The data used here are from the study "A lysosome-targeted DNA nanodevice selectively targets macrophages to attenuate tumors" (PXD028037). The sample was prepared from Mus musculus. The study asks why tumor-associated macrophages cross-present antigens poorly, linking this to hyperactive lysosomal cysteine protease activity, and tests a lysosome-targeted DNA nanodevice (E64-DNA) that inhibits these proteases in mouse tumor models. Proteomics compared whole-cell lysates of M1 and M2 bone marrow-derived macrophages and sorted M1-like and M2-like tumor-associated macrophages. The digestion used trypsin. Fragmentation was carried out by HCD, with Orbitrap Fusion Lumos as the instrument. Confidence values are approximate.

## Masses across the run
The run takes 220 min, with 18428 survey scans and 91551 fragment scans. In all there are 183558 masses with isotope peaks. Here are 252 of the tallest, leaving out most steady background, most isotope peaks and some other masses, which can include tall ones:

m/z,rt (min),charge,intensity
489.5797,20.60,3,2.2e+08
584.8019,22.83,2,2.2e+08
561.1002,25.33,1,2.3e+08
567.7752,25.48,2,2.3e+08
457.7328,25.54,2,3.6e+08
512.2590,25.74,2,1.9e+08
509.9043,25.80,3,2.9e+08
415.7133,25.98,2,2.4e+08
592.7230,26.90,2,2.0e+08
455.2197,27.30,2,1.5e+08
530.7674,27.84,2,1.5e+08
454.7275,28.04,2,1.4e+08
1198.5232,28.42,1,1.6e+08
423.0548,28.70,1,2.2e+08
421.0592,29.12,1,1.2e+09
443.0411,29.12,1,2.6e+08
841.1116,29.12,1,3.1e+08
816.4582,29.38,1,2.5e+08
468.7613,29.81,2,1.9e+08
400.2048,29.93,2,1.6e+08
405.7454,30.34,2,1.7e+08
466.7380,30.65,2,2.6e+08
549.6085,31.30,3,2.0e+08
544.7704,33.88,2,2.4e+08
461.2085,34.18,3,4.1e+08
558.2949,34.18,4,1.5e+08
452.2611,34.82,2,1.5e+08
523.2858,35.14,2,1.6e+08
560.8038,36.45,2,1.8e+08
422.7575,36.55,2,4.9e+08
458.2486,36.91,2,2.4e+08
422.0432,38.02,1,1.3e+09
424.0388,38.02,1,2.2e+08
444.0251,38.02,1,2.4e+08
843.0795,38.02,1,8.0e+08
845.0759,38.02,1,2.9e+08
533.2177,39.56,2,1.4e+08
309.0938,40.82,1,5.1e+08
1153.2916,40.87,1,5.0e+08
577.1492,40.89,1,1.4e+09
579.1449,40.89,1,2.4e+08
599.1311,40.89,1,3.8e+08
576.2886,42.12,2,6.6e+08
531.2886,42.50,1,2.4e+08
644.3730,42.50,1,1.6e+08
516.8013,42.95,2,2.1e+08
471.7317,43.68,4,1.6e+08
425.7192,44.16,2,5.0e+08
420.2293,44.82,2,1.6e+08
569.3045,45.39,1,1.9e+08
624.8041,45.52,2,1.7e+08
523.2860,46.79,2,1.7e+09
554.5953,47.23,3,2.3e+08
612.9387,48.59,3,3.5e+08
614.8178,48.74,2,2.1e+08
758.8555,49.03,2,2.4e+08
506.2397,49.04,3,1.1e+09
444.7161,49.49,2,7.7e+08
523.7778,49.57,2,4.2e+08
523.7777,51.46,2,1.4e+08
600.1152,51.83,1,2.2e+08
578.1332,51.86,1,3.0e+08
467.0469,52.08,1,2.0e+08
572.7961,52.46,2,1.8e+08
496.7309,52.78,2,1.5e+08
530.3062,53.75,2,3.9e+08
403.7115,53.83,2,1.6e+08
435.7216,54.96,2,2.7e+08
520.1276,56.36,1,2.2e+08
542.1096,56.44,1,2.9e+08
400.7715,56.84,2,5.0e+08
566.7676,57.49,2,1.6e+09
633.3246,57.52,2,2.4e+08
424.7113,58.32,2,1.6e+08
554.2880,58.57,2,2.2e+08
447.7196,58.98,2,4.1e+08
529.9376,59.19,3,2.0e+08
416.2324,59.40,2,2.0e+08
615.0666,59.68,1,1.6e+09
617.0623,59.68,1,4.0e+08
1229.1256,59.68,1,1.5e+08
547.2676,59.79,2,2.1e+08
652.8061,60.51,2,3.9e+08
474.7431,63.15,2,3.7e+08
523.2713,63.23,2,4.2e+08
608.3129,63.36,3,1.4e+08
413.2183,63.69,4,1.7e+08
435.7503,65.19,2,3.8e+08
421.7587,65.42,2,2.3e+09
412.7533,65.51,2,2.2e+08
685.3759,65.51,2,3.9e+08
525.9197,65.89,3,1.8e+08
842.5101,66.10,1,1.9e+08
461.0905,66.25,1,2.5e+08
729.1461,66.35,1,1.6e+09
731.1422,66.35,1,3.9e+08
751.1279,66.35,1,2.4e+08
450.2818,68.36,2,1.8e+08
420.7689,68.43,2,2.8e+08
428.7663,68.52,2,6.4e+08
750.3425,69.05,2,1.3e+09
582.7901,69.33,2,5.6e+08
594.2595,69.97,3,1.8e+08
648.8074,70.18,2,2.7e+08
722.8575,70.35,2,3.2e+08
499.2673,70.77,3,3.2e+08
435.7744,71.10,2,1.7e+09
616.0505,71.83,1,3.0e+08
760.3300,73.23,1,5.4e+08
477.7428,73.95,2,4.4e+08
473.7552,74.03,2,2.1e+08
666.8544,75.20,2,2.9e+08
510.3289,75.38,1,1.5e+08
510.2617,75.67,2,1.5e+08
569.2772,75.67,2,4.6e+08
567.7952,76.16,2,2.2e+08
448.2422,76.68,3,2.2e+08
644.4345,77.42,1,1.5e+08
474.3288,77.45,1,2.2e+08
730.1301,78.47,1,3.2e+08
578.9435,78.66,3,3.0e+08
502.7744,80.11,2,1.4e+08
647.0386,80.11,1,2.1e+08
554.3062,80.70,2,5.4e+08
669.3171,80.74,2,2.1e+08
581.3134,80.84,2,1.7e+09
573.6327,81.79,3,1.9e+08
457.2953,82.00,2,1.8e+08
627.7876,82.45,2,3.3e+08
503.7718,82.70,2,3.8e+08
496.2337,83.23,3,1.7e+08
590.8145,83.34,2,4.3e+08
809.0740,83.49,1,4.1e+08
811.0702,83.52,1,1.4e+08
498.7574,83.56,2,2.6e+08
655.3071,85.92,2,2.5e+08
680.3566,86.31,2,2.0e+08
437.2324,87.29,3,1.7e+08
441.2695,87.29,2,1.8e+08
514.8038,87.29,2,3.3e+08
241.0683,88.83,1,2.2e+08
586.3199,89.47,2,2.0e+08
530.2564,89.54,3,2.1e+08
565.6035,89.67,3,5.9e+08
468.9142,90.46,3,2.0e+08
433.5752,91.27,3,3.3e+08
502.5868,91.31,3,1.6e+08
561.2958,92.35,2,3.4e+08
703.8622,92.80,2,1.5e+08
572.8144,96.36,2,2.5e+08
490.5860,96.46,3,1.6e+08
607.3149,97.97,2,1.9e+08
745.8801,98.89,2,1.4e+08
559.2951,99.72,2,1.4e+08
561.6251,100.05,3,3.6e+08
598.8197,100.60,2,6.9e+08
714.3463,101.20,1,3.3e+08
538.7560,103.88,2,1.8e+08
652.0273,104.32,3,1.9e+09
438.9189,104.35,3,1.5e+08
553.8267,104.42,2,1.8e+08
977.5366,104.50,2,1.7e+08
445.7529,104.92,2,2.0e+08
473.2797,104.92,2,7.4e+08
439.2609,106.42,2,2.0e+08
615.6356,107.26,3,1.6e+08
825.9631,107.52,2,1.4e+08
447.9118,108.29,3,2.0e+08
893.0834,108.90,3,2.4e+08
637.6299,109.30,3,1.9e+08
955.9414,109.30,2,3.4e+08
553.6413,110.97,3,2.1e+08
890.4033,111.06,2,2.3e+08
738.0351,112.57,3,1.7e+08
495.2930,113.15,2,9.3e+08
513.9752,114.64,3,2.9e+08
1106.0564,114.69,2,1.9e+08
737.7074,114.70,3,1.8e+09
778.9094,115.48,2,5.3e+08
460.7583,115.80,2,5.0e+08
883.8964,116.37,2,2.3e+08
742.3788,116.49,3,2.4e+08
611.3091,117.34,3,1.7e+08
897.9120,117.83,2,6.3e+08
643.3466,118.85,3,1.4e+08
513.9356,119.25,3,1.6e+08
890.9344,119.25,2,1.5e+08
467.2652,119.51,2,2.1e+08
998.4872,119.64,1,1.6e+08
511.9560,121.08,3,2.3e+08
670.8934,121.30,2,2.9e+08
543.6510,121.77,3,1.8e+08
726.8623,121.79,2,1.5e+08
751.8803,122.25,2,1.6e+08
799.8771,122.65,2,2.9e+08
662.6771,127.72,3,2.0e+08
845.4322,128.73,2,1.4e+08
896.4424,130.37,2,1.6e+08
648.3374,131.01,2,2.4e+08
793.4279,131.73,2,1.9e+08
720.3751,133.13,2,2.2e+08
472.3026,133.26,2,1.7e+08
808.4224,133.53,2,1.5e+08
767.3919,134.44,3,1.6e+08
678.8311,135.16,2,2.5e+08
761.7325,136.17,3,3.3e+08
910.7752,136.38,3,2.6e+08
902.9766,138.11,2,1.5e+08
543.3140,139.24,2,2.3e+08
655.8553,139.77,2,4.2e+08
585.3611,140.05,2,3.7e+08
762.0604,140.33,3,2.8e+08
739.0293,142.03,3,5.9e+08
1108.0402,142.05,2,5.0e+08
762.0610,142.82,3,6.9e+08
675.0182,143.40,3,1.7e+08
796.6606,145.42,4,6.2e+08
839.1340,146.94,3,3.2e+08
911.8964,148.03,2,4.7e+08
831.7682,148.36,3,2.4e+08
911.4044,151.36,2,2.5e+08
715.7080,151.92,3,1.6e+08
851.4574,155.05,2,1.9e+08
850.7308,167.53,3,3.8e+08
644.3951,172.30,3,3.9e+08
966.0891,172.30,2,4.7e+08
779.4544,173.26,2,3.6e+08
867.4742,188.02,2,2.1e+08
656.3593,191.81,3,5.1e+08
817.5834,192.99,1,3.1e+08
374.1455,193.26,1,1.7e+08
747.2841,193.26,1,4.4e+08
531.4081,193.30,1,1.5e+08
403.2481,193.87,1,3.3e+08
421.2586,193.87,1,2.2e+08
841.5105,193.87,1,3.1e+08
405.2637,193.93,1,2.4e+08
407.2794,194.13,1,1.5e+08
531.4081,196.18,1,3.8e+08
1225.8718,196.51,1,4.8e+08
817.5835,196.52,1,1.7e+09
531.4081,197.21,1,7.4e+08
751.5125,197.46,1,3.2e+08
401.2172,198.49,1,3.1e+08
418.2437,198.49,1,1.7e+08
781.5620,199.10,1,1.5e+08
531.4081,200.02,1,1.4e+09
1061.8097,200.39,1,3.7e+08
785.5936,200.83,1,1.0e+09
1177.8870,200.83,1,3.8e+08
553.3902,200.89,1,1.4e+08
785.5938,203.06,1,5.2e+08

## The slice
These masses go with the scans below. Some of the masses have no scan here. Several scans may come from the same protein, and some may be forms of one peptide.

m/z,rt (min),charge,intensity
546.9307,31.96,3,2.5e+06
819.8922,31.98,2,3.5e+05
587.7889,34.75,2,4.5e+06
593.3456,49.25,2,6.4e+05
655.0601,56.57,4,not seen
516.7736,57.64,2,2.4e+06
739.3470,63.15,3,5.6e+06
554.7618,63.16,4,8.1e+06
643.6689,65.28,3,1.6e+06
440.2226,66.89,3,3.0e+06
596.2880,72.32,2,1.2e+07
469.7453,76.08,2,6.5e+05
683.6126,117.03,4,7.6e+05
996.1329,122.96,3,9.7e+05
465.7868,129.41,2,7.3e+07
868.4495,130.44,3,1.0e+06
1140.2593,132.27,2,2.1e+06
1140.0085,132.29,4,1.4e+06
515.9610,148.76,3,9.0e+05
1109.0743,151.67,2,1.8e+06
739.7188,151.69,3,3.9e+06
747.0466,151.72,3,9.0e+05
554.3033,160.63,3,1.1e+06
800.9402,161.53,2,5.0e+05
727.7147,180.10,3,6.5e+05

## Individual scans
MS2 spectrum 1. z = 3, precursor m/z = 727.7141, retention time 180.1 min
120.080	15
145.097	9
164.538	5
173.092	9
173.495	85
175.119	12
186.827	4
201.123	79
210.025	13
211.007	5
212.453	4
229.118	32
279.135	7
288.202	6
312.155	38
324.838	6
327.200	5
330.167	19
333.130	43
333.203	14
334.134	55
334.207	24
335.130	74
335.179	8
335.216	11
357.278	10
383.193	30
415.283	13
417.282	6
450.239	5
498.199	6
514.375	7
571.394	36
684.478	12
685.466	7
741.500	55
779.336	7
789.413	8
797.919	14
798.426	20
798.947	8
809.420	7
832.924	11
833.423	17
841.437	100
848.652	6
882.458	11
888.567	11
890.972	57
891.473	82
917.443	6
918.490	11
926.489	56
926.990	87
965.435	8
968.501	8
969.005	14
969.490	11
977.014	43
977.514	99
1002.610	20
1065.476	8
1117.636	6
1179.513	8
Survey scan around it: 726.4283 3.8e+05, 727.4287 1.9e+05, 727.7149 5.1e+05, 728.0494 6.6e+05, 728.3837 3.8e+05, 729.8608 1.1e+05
ID: none found

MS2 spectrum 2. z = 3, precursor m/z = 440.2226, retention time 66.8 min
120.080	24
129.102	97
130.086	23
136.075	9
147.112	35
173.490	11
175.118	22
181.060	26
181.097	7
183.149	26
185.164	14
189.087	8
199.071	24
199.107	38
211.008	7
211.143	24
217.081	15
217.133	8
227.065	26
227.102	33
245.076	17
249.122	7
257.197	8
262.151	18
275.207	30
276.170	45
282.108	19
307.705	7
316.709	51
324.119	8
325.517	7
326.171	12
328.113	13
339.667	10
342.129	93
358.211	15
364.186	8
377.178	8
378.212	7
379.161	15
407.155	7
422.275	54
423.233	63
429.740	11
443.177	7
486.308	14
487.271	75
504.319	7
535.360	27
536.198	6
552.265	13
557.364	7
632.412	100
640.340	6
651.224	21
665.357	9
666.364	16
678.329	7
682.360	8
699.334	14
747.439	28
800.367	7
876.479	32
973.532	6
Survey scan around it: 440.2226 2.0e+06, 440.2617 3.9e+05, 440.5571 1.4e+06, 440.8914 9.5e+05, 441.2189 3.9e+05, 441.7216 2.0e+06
ID: EDTPEDPLFKK (firm, 99%)
Source protein: Dehydrogenase/reductase SDR family member 1 (Dhrs1, Q99L04)
Ion assignments: 120.080 imm F | 129.102 y1-H2O | 130.086 y1-NH3 | 147.112 y1 | 181.097 int(TP-H2O) | 183.149 int(PL-CO) | 199.107 int(TP) | 211.143 int(PL) | 217.081 a2 | 227.065 b2-H2O | 227.102 int(PE) | 245.076 b2 | 257.197 y2-H2O | 275.207 y2 | 276.170 int(FK) | 316.709 y5²⁺ | 324.119 int(PED-H2O) | 326.171 int(DPL) | 328.113 b3-H2O | 342.129 int(PED) | 358.211 int(PLF) | 422.275 y3 | 429.740 y7-H2O²⁺ | 443.177 b4 | 486.308 int(PLFK) | 487.271 y8²⁺ | 535.360 y4 | 552.265 int(PEDPL) | 632.412 y5 | 699.334 int(PEDPLF) | 747.439 y6 | 876.479 y7 | 973.532 y8

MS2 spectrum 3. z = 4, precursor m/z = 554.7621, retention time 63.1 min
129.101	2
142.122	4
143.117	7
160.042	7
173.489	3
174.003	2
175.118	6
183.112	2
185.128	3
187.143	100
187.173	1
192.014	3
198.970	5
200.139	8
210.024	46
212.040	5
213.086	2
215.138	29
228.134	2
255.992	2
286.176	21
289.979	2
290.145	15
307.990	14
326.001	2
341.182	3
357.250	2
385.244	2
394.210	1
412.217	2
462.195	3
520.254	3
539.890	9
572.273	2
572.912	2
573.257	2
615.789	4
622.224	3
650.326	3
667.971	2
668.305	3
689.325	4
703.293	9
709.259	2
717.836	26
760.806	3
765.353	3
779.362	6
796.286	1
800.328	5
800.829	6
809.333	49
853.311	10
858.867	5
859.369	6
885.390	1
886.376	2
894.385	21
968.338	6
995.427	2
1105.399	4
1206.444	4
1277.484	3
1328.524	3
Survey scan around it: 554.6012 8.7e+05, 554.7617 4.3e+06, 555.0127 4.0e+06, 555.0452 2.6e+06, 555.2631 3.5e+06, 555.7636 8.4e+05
ID: TITIAVPDKATHDGSSC[Carbamidomethyl]GDDR (firm, 99%)
Source protein: Lysosome-associated membrane glycoprotein 2 (Lamp2, P17047)
Ion assignments: 175.118 y1 | 185.128 int(IA) | 187.143 a2 | 200.139 int(KA) | 213.086 int(PD) | 215.138 b2 | 286.176 int(TIA) | 290.145 y2 | 341.182 int(PDK) | 385.244 int(TIAV) | 412.217 int(PDKA) | 462.195 y4 | 539.890 y15³⁺ | 572.912 y16³⁺ | 622.224 y5 | 650.326 int(PDKATH) | 667.971 y19³⁺ | 668.305 y19³⁺ isotope | 703.293 y13²⁺ | 709.259 y6 | 760.806 y14²⁺ | 796.286 y7 | 800.328 y15-H2O²⁺ | 800.829 y15-H2O²⁺ isotope | 809.333 y15²⁺ | 853.311 y8 | 858.867 y16²⁺ | 859.369 y16²⁺ isotope | 894.385 y17²⁺ | 968.338 y9 | 1105.399 y10 | 1206.444 y11 | 1277.484 y12

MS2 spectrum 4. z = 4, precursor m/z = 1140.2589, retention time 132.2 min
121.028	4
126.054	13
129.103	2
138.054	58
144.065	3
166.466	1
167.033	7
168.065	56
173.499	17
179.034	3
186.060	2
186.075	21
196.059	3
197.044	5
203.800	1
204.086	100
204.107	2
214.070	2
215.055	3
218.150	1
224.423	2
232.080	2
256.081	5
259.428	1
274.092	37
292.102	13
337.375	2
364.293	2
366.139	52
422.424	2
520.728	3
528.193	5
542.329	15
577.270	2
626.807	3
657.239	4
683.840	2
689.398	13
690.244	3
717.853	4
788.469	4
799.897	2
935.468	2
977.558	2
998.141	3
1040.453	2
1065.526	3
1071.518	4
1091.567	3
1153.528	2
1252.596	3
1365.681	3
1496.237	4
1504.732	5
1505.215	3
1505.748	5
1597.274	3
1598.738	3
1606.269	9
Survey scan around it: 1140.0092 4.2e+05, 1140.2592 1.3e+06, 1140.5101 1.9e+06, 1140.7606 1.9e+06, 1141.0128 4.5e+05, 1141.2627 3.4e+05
ID: EASHYSIHDIVLSYN[Glycan:HexNAc3Hex4NeuAc1]TSDSTVFPGAVAK with an M+1 precursor (good, 90%)
Source protein: Lysosome-associated membrane glycoprotein 2 (Lamp2, P17047)
Ion assignments: 129.103 y1-H2O | 138.054 oxonium HexNAc fragment | 144.065 oxonium HexNAc fragment | 168.065 oxonium HexNAc-2H2O | 186.075 oxonium HexNAc-H2O | 204.086 oxonium HexNAc | 218.150 y2 | 274.092 oxonium NeuAc-H2O | 292.102 oxonium NeuAc | 366.139 oxonium HexHexNAc | 520.728 b9²⁺ | 528.193 oxonium Hex2HexNAc | 542.329 y6 | 577.270 b10²⁺ | 626.807 b11²⁺ | 657.239 oxonium HexHexNAcNeuAc | 689.398 y7 | 717.853 b13-H2O²⁺ | 788.469 y8 | 1040.453 b9 | 1091.567 y11 | 1153.528 b10 | 1252.596 b11 | 1365.681 b12 | 1504.732 Y0²⁺ | 1606.269 Y1²⁺

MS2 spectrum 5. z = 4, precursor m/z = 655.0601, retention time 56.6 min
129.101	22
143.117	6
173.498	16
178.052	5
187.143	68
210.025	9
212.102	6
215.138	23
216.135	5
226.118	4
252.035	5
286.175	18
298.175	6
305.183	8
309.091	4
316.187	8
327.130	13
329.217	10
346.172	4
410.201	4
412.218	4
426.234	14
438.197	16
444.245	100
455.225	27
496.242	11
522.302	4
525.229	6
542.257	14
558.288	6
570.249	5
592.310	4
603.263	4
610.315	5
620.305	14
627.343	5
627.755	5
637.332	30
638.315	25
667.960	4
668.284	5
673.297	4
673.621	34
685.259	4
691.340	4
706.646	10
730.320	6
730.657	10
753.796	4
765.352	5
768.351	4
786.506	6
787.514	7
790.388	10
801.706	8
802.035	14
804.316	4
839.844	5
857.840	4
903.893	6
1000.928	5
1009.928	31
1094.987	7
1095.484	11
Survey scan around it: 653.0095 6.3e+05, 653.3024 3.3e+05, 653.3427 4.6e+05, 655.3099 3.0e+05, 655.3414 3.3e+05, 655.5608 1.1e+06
Against scan 3, this peptide measures about 401.19 Da heavier. Recurring here: scan 3's b2. Moved by the same mass, divided by the ion's charge: scan 3's y2 to 691.340 (y6 here), y13²⁺ to 903.893 (y17²⁺ here), y15²⁺ to 1009.928 (y19²⁺ here), y15³⁺ to 673.621 (y19³⁺ here), y16³⁺ to 706.646 (y20³⁺ here).
ID: TITIAVPDKATHDGSSC[Carbamidomethyl]GDDRN[Deamidated]SAK (firm, 98%)
Source protein: Lysosome-associated membrane glycoprotein 2 (Lamp2, P17047)
Ion assignments: 129.101 y1-H2O | 187.143 a2 | 215.138 b2 | 286.175 int(TIA) | 298.175 b3-H2O | 305.183 y3 | 316.187 b3 | 346.172 y6²⁺ | 412.218 int(PDKA) | 558.288 y5-H2O | 627.755 y12²⁺ | 673.621 y19³⁺ | 685.259 y13²⁺ | 691.340 y6 | 706.646 y20³⁺ | 730.320 y21³⁺ | 730.657 y21³⁺ isotope | 753.796 y14²⁺ | 801.706 y23³⁺ | 802.035 y23³⁺ isotope | 804.316 y15²⁺ | 839.844 y16²⁺ | 903.893 y17²⁺ | 1000.928 y19-H2O²⁺ | 1009.928 y19²⁺ | 1094.987 y21²⁺ | 1095.484 y21²⁺ isotope

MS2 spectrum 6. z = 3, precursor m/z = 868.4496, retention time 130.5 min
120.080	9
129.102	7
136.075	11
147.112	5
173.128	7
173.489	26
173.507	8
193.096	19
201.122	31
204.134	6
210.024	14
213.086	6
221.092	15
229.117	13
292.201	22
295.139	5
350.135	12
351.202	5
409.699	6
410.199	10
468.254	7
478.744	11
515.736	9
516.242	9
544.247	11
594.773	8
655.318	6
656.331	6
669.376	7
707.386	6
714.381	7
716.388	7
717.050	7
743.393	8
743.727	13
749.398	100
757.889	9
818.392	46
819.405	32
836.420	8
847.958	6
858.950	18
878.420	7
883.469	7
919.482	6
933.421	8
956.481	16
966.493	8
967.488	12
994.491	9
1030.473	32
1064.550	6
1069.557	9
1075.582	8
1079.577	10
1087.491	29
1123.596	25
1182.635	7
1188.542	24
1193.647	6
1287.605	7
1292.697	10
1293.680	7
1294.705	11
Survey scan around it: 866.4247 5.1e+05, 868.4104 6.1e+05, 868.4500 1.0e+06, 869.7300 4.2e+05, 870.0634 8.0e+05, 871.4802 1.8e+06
ID: DLEPPSQAAGINVEIIHSEASANLK (good, 90%)
Source protein: Inverted formin-2 (Inf2, Q0GNC1)
Ion assignments: 129.102 y1-H2O | 147.112 y1 | 201.122 a2 | 229.117 b2 | 410.199 int(PPSQ) | 478.744 y9²⁺ | 714.381 y7-H2O | 749.398 y22³⁺ | 819.405 y8 | 847.958 y16²⁺ | 883.469 y17²⁺ | 956.481 y9 | 1069.557 y10 | 1123.596 y22²⁺ | 1182.635 y11 | 1293.680 y12-H2O

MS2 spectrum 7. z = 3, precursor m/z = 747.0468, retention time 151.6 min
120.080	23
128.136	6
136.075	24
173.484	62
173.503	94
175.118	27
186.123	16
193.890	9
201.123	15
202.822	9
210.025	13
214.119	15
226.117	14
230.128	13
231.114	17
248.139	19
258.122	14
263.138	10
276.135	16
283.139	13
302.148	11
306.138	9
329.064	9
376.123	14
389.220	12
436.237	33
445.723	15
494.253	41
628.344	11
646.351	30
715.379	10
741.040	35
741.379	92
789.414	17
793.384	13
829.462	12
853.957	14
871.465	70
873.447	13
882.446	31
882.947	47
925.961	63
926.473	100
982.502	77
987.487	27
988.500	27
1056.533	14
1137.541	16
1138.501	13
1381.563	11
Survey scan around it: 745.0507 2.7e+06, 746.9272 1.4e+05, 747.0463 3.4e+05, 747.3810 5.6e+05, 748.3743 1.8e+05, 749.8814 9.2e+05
ID: QFLSGELEVELTPQGTLAER with a sodium ion in place of a proton (+21.982 Da); the site is not settled (tentative, 40%)
Source protein: Succinyl-CoA:3-ketoacid coenzyme A transferase 1, mitochondrial (Oxct1, Q9D0K2), if the peptide is right
Ion assignments: 120.080 imm F | 175.118 y1 | 201.123 int(LS) | 226.117 int(PQ) | 248.139 a2 | 258.122 b2-H2O | 276.135 b2 | 283.139 int(PQG) | 389.220 b3 | 436.237 y8²⁺ | 628.344 y6-H2O | 646.351 y6 | 741.040 precursor-H2O³⁺ | 741.379 precursor-NH3³⁺ | 789.414 y14²⁺ | 871.465 y8 | 873.447 y16-H2O²⁺ | 882.446 y16²⁺ | 882.947 y16²⁺ isotope | 925.961 y17²⁺ | 982.502 y18²⁺

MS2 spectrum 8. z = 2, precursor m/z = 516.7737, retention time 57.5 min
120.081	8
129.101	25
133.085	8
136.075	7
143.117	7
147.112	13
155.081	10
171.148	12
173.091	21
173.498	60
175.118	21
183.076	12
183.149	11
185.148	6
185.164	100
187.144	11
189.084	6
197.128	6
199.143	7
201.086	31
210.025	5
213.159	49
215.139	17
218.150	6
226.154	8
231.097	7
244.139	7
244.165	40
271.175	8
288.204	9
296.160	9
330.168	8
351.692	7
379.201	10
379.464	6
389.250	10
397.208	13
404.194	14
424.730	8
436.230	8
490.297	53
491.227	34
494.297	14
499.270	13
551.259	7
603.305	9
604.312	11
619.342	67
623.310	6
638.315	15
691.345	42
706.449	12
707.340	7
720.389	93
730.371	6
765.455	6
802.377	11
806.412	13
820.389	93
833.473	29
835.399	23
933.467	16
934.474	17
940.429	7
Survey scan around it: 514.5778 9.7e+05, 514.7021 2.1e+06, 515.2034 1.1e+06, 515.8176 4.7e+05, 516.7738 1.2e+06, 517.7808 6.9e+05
ID: VLESLSC[Carbamidomethyl]PK (firm, 99%)
Source protein: GDH/6PGL endoplasmic bifunctional protein (H6pd, Q8CFX1)
Ion assignments: 129.101 y1-H2O | 147.112 y1 | 185.164 a2 | 213.159 b2 | 226.154 y2-H2O | 244.165 y2 | 404.194 y3 | 491.227 y4 | 604.312 y5 | 691.345 y6 | 802.377 y7-H2O | 820.389 y7 | 933.467 y8 | 934.474 y8 isotope

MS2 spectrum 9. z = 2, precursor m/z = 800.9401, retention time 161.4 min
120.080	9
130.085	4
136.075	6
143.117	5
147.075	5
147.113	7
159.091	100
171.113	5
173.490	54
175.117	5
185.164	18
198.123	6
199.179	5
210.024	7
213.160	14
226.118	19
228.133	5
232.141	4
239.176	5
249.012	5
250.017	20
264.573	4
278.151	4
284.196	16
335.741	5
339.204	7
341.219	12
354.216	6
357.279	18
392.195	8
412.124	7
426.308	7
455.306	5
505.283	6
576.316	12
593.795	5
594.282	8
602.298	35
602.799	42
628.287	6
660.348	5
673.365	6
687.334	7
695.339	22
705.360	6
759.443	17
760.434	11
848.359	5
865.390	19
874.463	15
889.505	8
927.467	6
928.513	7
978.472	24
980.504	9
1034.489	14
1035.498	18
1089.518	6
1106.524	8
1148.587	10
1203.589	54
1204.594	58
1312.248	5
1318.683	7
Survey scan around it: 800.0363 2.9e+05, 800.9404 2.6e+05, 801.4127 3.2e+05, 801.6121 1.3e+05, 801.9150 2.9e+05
ID: LGILGLC[Carbamidomethyl]N[Deamidated]TLAIEGR (firm, 99%)
Source protein: Peroxisomal multifunctional enzyme type 2 (Hsd17b4, P51660)
Ion assignments: 143.117 a2 | 171.113 b2 | 175.117 y1 | 232.141 y2 | 284.196 b3 | 341.219 int(GILG) | 593.795 y11-H2O²⁺ | 594.282 y11-NH3²⁺ | 602.799 y11²⁺ | 759.443 y7 | 874.463 y8 | 1034.489 y9 | 1035.498 y9 isotope | 1204.594 y11

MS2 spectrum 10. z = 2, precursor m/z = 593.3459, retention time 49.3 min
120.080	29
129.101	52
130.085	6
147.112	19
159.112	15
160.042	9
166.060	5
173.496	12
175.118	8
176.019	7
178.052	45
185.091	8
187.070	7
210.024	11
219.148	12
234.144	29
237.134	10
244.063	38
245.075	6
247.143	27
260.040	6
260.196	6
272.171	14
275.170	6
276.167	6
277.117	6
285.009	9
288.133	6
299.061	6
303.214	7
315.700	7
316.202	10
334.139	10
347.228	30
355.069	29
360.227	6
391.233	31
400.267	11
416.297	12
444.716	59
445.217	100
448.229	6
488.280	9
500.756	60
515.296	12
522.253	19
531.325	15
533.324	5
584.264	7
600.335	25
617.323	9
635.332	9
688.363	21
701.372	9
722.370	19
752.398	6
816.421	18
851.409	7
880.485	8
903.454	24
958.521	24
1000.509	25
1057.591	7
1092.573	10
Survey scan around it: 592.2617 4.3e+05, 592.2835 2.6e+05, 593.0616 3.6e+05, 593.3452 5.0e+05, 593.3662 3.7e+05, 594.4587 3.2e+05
ID: KVSASIPEVQK (good, 90%)
Source protein: Inverted formin-2 (Inf2, Q0GNC1)
Ion assignments: 129.101 y1-H2O | 130.085 y1-NH3 | 147.112 y1 | 275.170 y2 | 600.335 y5 | 958.521 y9 | 1057.591 y10

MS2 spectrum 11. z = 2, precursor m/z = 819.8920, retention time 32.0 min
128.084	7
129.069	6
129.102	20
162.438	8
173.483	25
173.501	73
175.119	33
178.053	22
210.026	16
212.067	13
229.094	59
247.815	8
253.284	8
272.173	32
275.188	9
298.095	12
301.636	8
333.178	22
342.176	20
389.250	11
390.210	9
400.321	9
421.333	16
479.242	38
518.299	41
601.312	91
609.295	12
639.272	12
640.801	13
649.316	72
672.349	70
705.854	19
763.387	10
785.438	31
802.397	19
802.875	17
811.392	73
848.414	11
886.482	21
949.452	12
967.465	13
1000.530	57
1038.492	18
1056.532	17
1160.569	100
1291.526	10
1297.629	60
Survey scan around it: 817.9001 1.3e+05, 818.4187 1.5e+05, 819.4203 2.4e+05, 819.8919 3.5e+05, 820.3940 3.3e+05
ID: NNIHC[Carbamidomethyl]NTIAPNAGSR (firm, 99%)
Source protein: Peroxisomal multifunctional enzyme type 2 (Hsd17b4, P51660)
Ion assignments: 129.069 int(AG) | 175.119 y1 | 212.067 b2-NH3 | 229.094 b2 | 342.176 b3 | 390.210 y4 | 479.242 b4 | 601.312 y6 | 639.272 b5 | 640.801 y12-NH3²⁺ | 649.316 y12²⁺ | 672.349 y7 | 705.854 y13²⁺ | 785.438 y8 | 811.392 precursor-NH3²⁺ | 886.482 y9 | 949.452 b8-H2O | 967.465 b8 | 1000.530 y10 | 1038.492 b9 | 1160.569 y11 | 1297.629 y12

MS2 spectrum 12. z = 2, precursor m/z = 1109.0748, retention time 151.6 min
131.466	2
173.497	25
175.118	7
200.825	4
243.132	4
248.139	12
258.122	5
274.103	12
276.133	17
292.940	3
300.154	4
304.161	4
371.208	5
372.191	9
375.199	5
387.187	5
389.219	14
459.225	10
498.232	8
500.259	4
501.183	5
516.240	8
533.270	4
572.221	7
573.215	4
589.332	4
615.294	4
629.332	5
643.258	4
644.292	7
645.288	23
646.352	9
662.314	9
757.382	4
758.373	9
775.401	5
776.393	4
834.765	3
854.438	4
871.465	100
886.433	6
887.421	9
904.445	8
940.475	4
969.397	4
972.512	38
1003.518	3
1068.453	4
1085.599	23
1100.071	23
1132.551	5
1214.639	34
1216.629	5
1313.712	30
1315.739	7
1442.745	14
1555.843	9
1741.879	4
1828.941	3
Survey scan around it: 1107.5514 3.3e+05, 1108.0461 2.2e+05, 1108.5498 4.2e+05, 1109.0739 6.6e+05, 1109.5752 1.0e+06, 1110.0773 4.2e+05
ID: QFLSGELEVELTPQGTLAER (firm, 99%)
Source protein: Succinyl-CoA:3-ketoacid coenzyme A transferase 1, mitochondrial (Oxct1, Q9D0K2)
Ion assignments: 175.118 y1 | 243.132 int(EL) | 248.139 a2 | 258.122 b2-H2O | 274.103 int(SGE) | 276.133 b2 | 300.154 int(GEL) | 304.161 y2 | 371.208 b3-H2O | 372.191 b3-NH3 | 375.199 y3 | 387.187 int(LSGE) | 389.219 b3 | 459.225 b4-NH3 | 516.240 b5-NH3 | 533.270 b5 | 589.332 y5 | 629.332 y6-NH3 | 645.288 b6-NH3 | 646.352 y6 | 662.314 b6 | 757.382 b7-H2O | 758.373 b7-NH3 | 775.401 b7 | 854.438 y8-NH3 | 871.465 y8 | 886.433 b8-H2O | 887.421 b8-NH3 | 904.445 b8 | 972.512 y9 | 1003.518 b9 | 1085.599 y10 | 1100.071 precursor-H2O²⁺ | 1132.551 b10 | 1214.639 y11 | 1313.712 y12 | 1442.745 y13 | 1555.843 y14 | 1741.879 y16 | 1828.941 y17

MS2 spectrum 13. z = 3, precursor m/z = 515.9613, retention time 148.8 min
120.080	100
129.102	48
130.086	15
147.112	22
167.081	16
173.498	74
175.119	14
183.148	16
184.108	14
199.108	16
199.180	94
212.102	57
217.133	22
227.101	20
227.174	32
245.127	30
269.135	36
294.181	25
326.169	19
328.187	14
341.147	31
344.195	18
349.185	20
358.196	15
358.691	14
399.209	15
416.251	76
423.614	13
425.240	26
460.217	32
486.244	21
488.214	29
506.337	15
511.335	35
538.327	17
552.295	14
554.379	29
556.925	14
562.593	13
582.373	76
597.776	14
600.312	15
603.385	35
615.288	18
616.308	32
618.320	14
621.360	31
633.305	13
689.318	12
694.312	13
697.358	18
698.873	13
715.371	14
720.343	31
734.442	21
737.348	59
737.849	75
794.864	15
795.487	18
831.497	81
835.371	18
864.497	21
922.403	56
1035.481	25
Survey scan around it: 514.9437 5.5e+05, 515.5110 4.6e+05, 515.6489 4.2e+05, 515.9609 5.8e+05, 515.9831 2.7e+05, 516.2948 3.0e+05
ID: PENFKVPLDVIFK (firm, 99%)
Source protein: Lysosome-associated membrane glycoprotein 2 (Lamp2, P17047)
Ion assignments: 120.080 imm F | 129.102 y1-H2O | 130.086 y1-NH3 | 147.112 y1 | 199.108 a2 | 227.101 b2 | 294.181 y2 | 326.169 int(PLD) | 328.187 int(LDV) | 341.147 b3 | 349.185 b6-H2O²⁺ | 358.196 b6²⁺ | 416.251 y7²⁺ | 425.240 int(VPLD) | 460.217 a4 | 488.214 b4 | 506.337 y4 | 538.327 int(PLDVI) | 616.308 b5 | 621.360 y5 | 697.358 b6-H2O | 715.371 b6 | 734.442 y6 | 831.497 y7

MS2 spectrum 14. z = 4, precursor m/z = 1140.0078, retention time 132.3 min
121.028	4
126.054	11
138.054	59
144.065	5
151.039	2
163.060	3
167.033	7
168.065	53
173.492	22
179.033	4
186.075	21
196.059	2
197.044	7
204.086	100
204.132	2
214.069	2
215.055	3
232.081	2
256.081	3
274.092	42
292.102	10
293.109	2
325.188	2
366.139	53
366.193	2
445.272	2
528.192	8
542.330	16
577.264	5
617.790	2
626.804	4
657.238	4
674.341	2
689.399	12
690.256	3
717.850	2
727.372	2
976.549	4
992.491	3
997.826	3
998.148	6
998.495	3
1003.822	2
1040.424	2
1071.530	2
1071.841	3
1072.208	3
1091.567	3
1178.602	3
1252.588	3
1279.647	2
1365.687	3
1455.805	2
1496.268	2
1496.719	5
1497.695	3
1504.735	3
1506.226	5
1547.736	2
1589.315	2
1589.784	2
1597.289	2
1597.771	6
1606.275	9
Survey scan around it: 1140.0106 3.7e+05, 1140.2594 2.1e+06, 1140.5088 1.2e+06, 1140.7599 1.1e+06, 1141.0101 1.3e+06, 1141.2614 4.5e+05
ID: EASHYSIHDIVLSYN[Glycan:HexNAc3Hex4NeuAc1]TSDSTVFPGAVAK (good, 90%)
Source protein: Lysosome-associated membrane glycoprotein 2 (Lamp2, P17047)
Ion assignments: 138.054 oxonium HexNAc fragment | 144.065 oxonium HexNAc fragment | 168.065 oxonium HexNAc-2H2O | 186.075 oxonium HexNAc-H2O | 204.086 oxonium HexNAc | 274.092 oxonium NeuAc-H2O | 292.102 oxonium NeuAc | 325.188 int(PGAV) | 366.139 oxonium HexHexNAc | 445.272 y5 | 528.192 oxonium Hex2HexNAc | 542.330 y6 | 577.264 b10²⁺ | 617.790 b11-H2O²⁺ | 626.804 b11²⁺ | 657.238 oxonium HexHexNAcNeuAc | 674.341 b12-H2O²⁺ | 689.399 y7 | 717.850 b13-H2O²⁺ | 976.549 y10 | 1040.424 b9 | 1091.567 y11 | 1178.602 y12 | 1252.588 b11 | 1279.647 y13 | 1365.687 b12 | 1504.735 Y0²⁺ | 1597.771 b14-H2O | 1606.275 Y1²⁺

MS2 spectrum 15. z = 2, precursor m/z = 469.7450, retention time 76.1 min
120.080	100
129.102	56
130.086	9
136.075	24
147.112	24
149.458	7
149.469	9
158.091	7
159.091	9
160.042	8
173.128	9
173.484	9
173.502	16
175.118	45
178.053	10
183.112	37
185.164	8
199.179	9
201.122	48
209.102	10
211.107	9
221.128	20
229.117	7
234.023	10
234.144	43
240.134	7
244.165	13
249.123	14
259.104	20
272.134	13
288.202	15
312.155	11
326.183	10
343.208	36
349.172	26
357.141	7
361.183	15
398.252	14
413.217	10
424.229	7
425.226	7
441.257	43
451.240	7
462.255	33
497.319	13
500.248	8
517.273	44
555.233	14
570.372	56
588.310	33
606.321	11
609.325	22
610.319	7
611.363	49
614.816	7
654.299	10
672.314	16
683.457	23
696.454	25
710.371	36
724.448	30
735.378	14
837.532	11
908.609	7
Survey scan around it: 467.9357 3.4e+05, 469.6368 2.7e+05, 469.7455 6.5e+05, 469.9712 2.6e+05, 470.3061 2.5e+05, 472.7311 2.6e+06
ID: EVTFLDSK (firm, 99%)
Source protein: Inverted formin-2 (Inf2, Q0GNC1)
Ion assignments: 120.080 imm F | 129.102 y1-H2O | 130.086 y1-NH3 | 147.112 y1 | 201.122 a2 | 211.107 b2-H2O | 229.117 b2 | 234.144 y2 | 312.155 b3-H2O | 349.172 y3 | 462.255 y4 | 609.325 y5 | 710.371 y6

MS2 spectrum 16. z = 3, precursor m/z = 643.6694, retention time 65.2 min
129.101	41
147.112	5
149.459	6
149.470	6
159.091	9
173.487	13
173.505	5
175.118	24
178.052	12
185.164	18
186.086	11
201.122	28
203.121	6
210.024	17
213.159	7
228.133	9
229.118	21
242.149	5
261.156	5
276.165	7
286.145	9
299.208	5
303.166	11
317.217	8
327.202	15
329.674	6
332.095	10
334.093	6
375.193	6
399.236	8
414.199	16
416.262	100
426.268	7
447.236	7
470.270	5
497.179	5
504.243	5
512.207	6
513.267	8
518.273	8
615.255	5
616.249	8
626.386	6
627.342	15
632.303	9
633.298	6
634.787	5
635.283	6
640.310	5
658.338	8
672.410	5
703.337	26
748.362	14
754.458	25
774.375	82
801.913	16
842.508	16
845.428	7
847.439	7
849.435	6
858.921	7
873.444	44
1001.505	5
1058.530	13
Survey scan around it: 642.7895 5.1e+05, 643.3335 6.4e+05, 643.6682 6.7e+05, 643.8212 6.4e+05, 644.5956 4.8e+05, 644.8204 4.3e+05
ID: VTLSQENTQDSLPLQQK (fair, 65%)
Source protein: Cell division control protein 6 homolog (Cdc6, O89033), if the peptide is right
Ion assignments: 129.101 y1-H2O | 147.112 y1 | 201.122 b2 | 658.338 b6

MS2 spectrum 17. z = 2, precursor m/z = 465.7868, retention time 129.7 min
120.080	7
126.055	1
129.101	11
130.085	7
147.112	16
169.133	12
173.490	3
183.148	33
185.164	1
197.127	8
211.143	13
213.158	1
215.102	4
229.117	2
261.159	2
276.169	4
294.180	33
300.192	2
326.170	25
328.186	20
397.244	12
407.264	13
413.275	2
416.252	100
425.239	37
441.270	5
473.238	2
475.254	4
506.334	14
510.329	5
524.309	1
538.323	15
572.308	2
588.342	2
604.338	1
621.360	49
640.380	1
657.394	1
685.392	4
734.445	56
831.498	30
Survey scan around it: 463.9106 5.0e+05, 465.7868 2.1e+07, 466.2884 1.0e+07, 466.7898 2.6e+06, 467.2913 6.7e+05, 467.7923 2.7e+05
Against scan 13, the neutral mass is about 615.30 Da lighter. The peaks in common include scan 13's y1, y2, y4, y5, y6, y7 and y7²⁺.
ID: VPLDVIFK (firm, 99%)
Source protein: Lysosome-associated membrane glycoprotein 2 (Lamp2, P17047)
Ion assignments: 120.080 imm F | 129.101 y1-H2O | 130.085 y1-NH3 | 147.112 y1 | 169.133 a2 | 183.148 int(PL-CO) | 185.164 int(VI-CO) | 197.127 b2 | 211.143 int(PL) | 213.158 int(VI) | 215.102 int(DV) | 229.117 int(LD) | 261.159 int(IF) | 276.169 y2-H2O | 294.180 y2 | 326.170 int(PLD) | 328.186 int(LDV) | 397.244 a4 | 407.264 y3 | 416.252 y7²⁺ | 425.239 b4 | 441.270 int(LDVI) | 475.254 int(DVIF) | 506.334 y4 | 524.309 b5 | 538.323 int(PLDVI) | 604.338 y5-NH3 | 621.360 y5 | 685.392 int(PLDVIF) | 734.445 y6 | 831.498 y7

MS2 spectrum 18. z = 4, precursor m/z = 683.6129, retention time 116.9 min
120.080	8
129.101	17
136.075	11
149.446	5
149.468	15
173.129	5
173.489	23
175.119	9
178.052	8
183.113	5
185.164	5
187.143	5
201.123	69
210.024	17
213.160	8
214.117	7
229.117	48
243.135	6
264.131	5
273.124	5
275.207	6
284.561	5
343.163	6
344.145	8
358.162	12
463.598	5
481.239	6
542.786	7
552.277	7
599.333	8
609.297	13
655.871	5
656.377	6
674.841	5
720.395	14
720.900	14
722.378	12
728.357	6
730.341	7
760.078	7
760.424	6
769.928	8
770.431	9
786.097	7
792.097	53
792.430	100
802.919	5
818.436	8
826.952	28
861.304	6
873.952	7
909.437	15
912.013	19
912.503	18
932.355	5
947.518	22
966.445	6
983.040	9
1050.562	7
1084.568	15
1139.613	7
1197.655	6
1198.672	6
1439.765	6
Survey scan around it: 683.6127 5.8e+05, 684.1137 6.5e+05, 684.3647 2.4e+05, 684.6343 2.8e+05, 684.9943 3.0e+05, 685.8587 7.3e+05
Relative to scan 6, this peptide measures about 128.10 Da heavier. The peaks in common include scan 6's b2. Moved by the same mass, divided by the ion's charge: scan 6's y1 to 275.207 (y2 here), y8 to 947.518 (y9 here), y9 to 1084.568 (y10 here), y9²⁺ to 542.786 (y10²⁺ here), y10 to 1197.655 (y11 here).
ID: DLEPPSQAAGINVEIIHSEASANLKK (firm, 99%)
Source protein: Inverted formin-2 (Inf2, Q0GNC1)
Ion assignments: 129.101 y1-H2O | 201.123 a2 | 214.117 int(NV) | 229.117 b2 | 243.135 int(LE) | 275.207 y2 | 343.163 int(NVE) | 358.162 b3 | 481.239 int(PPSQA) | 542.786 y10²⁺ | 552.277 b5 | 599.333 y11²⁺ | 655.871 y12²⁺ | 656.377 y12²⁺ isotope | 720.395 y13²⁺ | 720.900 y13²⁺ isotope | 769.928 y14²⁺ | 770.431 y14²⁺ isotope | 792.097 y23³⁺ | 792.430 y23³⁺ isotope | 818.436 y15-NH3²⁺ | 826.952 y15²⁺ | 909.437 b9 | 912.013 y17²⁺ | 947.518 y9 | 966.445 b10 | 983.040 y19²⁺ | 1084.568 y10 | 1197.655 y11 | 1439.765 y13

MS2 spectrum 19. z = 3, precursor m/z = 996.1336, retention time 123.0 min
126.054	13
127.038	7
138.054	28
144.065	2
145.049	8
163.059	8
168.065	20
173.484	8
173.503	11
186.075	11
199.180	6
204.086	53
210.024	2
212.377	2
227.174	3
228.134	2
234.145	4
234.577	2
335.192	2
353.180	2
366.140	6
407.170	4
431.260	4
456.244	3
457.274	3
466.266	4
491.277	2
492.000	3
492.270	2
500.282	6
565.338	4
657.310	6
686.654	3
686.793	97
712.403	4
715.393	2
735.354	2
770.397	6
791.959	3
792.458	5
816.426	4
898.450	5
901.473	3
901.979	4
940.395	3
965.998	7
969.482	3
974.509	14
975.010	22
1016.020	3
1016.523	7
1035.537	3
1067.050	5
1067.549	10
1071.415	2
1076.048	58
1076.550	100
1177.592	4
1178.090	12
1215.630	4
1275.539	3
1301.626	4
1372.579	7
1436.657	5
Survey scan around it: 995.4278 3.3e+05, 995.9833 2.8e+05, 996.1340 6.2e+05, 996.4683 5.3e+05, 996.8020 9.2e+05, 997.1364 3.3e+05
ID: YWGIHLQAFVQNGTVSK plus an N-glycan near 1038 Da; its composition is open (good, 90%)
Source protein: Lysosome-associated membrane glycoprotein 2 (Lamp2, P17047)
Ion assignments: 138.054 oxonium HexNAc fragment | 144.065 oxonium HexNAc fragment | 168.065 oxonium HexNAc-2H2O | 186.075 oxonium HexNAc-H2O | 204.086 oxonium HexNAc | 234.145 y2 | 366.140 oxonium HexHexNAc | 407.170 b3 | 491.277 y5 | 657.310 b5 | 770.397 b6 | 898.450 b7 | 969.482 b8 | 974.509 Y0²⁺ | 975.010 Y0²⁺ isotope | 1076.048 Y1²⁺ | 1076.550 Y1²⁺ isotope | 1177.592 Y2²⁺ | 1215.630 b10

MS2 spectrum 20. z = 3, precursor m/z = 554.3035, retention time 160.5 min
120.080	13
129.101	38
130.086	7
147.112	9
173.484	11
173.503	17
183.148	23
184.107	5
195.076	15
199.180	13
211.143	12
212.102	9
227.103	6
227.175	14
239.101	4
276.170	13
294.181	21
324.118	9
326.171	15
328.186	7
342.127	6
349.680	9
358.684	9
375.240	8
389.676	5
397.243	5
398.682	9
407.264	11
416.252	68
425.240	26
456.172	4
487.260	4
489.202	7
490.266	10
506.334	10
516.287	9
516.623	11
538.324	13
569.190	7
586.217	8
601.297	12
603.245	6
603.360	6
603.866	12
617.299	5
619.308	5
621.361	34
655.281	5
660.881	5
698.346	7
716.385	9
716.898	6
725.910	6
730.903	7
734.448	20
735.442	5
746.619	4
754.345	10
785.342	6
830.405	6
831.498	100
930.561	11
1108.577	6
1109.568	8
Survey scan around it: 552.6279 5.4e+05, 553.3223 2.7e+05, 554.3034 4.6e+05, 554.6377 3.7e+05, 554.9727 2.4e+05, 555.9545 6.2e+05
Relative to scan 13, the neutral mass is about 115.03 Da heavier. Recurring here: that scan's y1, y2, y4, y5, y6, y7 and y7²⁺. Shifted by that mass: scan 13's b3 to 456.172 (b4 here), b4 to 603.245 (b5 here), b6 to 830.405 (b7 here).
ID: NPEN[Deamidated]FKVPLDVIFK (good, 95%)
Source protein: Lysosome-associated membrane glycoprotein 2 (Lamp2, P17047)
Ion assignments: 120.080 imm F | 129.101 y1-H2O | 130.086 y1-NH3 | 147.112 y1 | 183.148 int(PL-CO) | 184.107 a2 | 195.076 b2-NH3 | 211.143 int(PL) | 212.102 b2 | 227.103 int(PE) | 276.170 y2-H2O | 294.181 y2 | 324.118 b3-NH3 | 326.171 int(PLD) | 328.186 int(LDV) | 342.127 int(PEN[Deamidated]) | 375.240 int(FKV) | 407.264 y3 | 416.252 y7²⁺ | 425.240 int(VPLD) | 456.172 b4 | 490.266 int(N[Deamidated]FKV) | 506.334 y4 | 516.287 y13³⁺ | 516.623 y13³⁺ isotope | 538.324 int(PLDVI) | 586.217 b5-NH3 | 603.245 b5 | 603.360 y10²⁺ | 619.308 b11-NH3²⁺ | 621.361 y5 | 660.881 y11²⁺ | 716.898 y12-NH3²⁺ | 734.448 y6 | 830.405 b7 | 831.498 y7 | 930.561 y8

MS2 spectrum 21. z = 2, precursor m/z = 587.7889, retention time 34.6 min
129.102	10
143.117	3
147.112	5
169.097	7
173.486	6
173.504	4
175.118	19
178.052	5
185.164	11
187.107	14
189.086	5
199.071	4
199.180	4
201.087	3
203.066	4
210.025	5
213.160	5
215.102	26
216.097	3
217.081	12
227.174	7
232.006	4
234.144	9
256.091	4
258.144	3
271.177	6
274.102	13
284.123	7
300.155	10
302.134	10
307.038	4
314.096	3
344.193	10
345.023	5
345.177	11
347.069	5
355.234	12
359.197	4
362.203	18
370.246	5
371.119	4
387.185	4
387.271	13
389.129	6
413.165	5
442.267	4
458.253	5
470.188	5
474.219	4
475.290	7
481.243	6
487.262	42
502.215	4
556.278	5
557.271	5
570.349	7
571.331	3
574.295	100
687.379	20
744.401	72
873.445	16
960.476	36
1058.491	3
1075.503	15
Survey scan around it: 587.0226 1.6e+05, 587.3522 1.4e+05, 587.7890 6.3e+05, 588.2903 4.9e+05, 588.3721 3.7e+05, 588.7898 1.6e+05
ID: VDSEGISPNRT (firm, 99%)
Source protein: Peroxisomal multifunctional enzyme type 2 (Hsd17b4, P51660)
Ion assignments: 187.107 a2 | 189.086 int(SE-CO) | 199.071 int(SE-H2O) | 203.066 int(DS) | 215.102 b2 | 217.081 int(SE) | 256.091 int(SEG-H2O) | 258.144 int(GIS) | 274.102 int(SEG) | 284.123 b3-H2O | 300.155 int(EGI) | 302.134 b3 | 344.193 y6²⁺ | 387.185 int(SEGI) | 389.129 int(DSEG) | 413.165 b4-H2O | 470.188 b5-H2O | 487.262 y4 | 557.271 y5-NH3 | 574.295 y5 | 687.379 y6 | 744.401 y7 | 873.445 y8 | 960.476 y9 | 1075.503 y10

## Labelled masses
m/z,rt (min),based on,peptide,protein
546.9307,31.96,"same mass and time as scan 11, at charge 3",NNIHC[Carbamidomethyl]NTIAPNAGSR,Hsd17b4
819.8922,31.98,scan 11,NNIHC[Carbamidomethyl]NTIAPNAGSR,Hsd17b4
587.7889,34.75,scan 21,VDSEGISPNRT,Hsd17b4
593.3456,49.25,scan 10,KVSASIPEVQK,Inf2
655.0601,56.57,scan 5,TITIAVPDKATHDGSSC[Carbamidomethyl]GDDRN[Deamidated]SAK,Lamp2
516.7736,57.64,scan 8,VLESLSC[Carbamidomethyl]PK,H6pd
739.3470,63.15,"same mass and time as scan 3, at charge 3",TITIAVPDKATHDGSSC[Carbamidomethyl]GDDR,Lamp2
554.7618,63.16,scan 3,TITIAVPDKATHDGSSC[Carbamidomethyl]GDDR,Lamp2
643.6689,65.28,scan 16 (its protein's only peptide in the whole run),VTLSQENTQDSLPLQQK (uncertain),"Cdc6, if the peptide is right (rests on one peptide)"
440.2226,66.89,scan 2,EDTPEDPLFKK,Dhrs1
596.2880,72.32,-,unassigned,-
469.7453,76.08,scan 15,EVTFLDSK,Inf2
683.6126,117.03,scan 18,DLEPPSQAAGINVEIIHSEASANLKK,Inf2
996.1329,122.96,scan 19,YWGIHLQAFVQNGTVSK carrying about 1038 Da of N-glycan of unsettled composition,Lamp2
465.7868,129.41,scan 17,VPLDVIFK,Lamp2
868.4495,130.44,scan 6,DLEPPSQAAGINVEIIHSEASANLK,Inf2
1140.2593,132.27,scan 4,EASHYSIHDIVLSYN[Glycan:HexNAc3Hex4NeuAc1]TSDSTVFPGAVAK with an M+1 precursor,Lamp2
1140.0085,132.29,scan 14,EASHYSIHDIVLSYN[Glycan:HexNAc3Hex4NeuAc1]TSDSTVFPGAVAK,Lamp2
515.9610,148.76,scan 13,PENFKVPLDVIFK,Lamp2
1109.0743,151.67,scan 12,QFLSGELEVELTPQGTLAER,Oxct1
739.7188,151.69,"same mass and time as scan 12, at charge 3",QFLSGELEVELTPQGTLAER,Oxct1
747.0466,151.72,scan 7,"QFLSGELEVELTPQGTLAER, carrying a sodium ion in place of a proton (+21.982 Da) at an undetermined site (only a guess)","Oxct1, if the peptide is right"
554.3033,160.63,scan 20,NPEN[Deamidated]FKVPLDVIFK,Lamp2
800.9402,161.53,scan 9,LGILGLC[Carbamidomethyl]N[Deamidated]TLAIEGR,Hsd17b4
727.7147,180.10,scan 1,unassigned,-

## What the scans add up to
- Scans 3, 4, 5, 13, 14, 17, 19 and 20: 7 peptides of Lysosome-associated membrane glycoprotein 2 (Lamp2, P17047). These scans cover residues 59-83, 101-128, 135-148 and 164-180 of its 415 residues.
- Scans 6, 10, 15 and 18: 4 peptides of Inverted formin-2 (Inf2, Q0GNC1). These scans cover residues 662-669, 854-879 and 886-896 of its 1273 residues.
- Scans 9, 11 and 21: 3 peptides of Peroxisomal multifunctional enzyme type 2 (Hsd17b4, P51660). These scans cover residues 169-183, 185-199 and 302-312 of its 735 residues.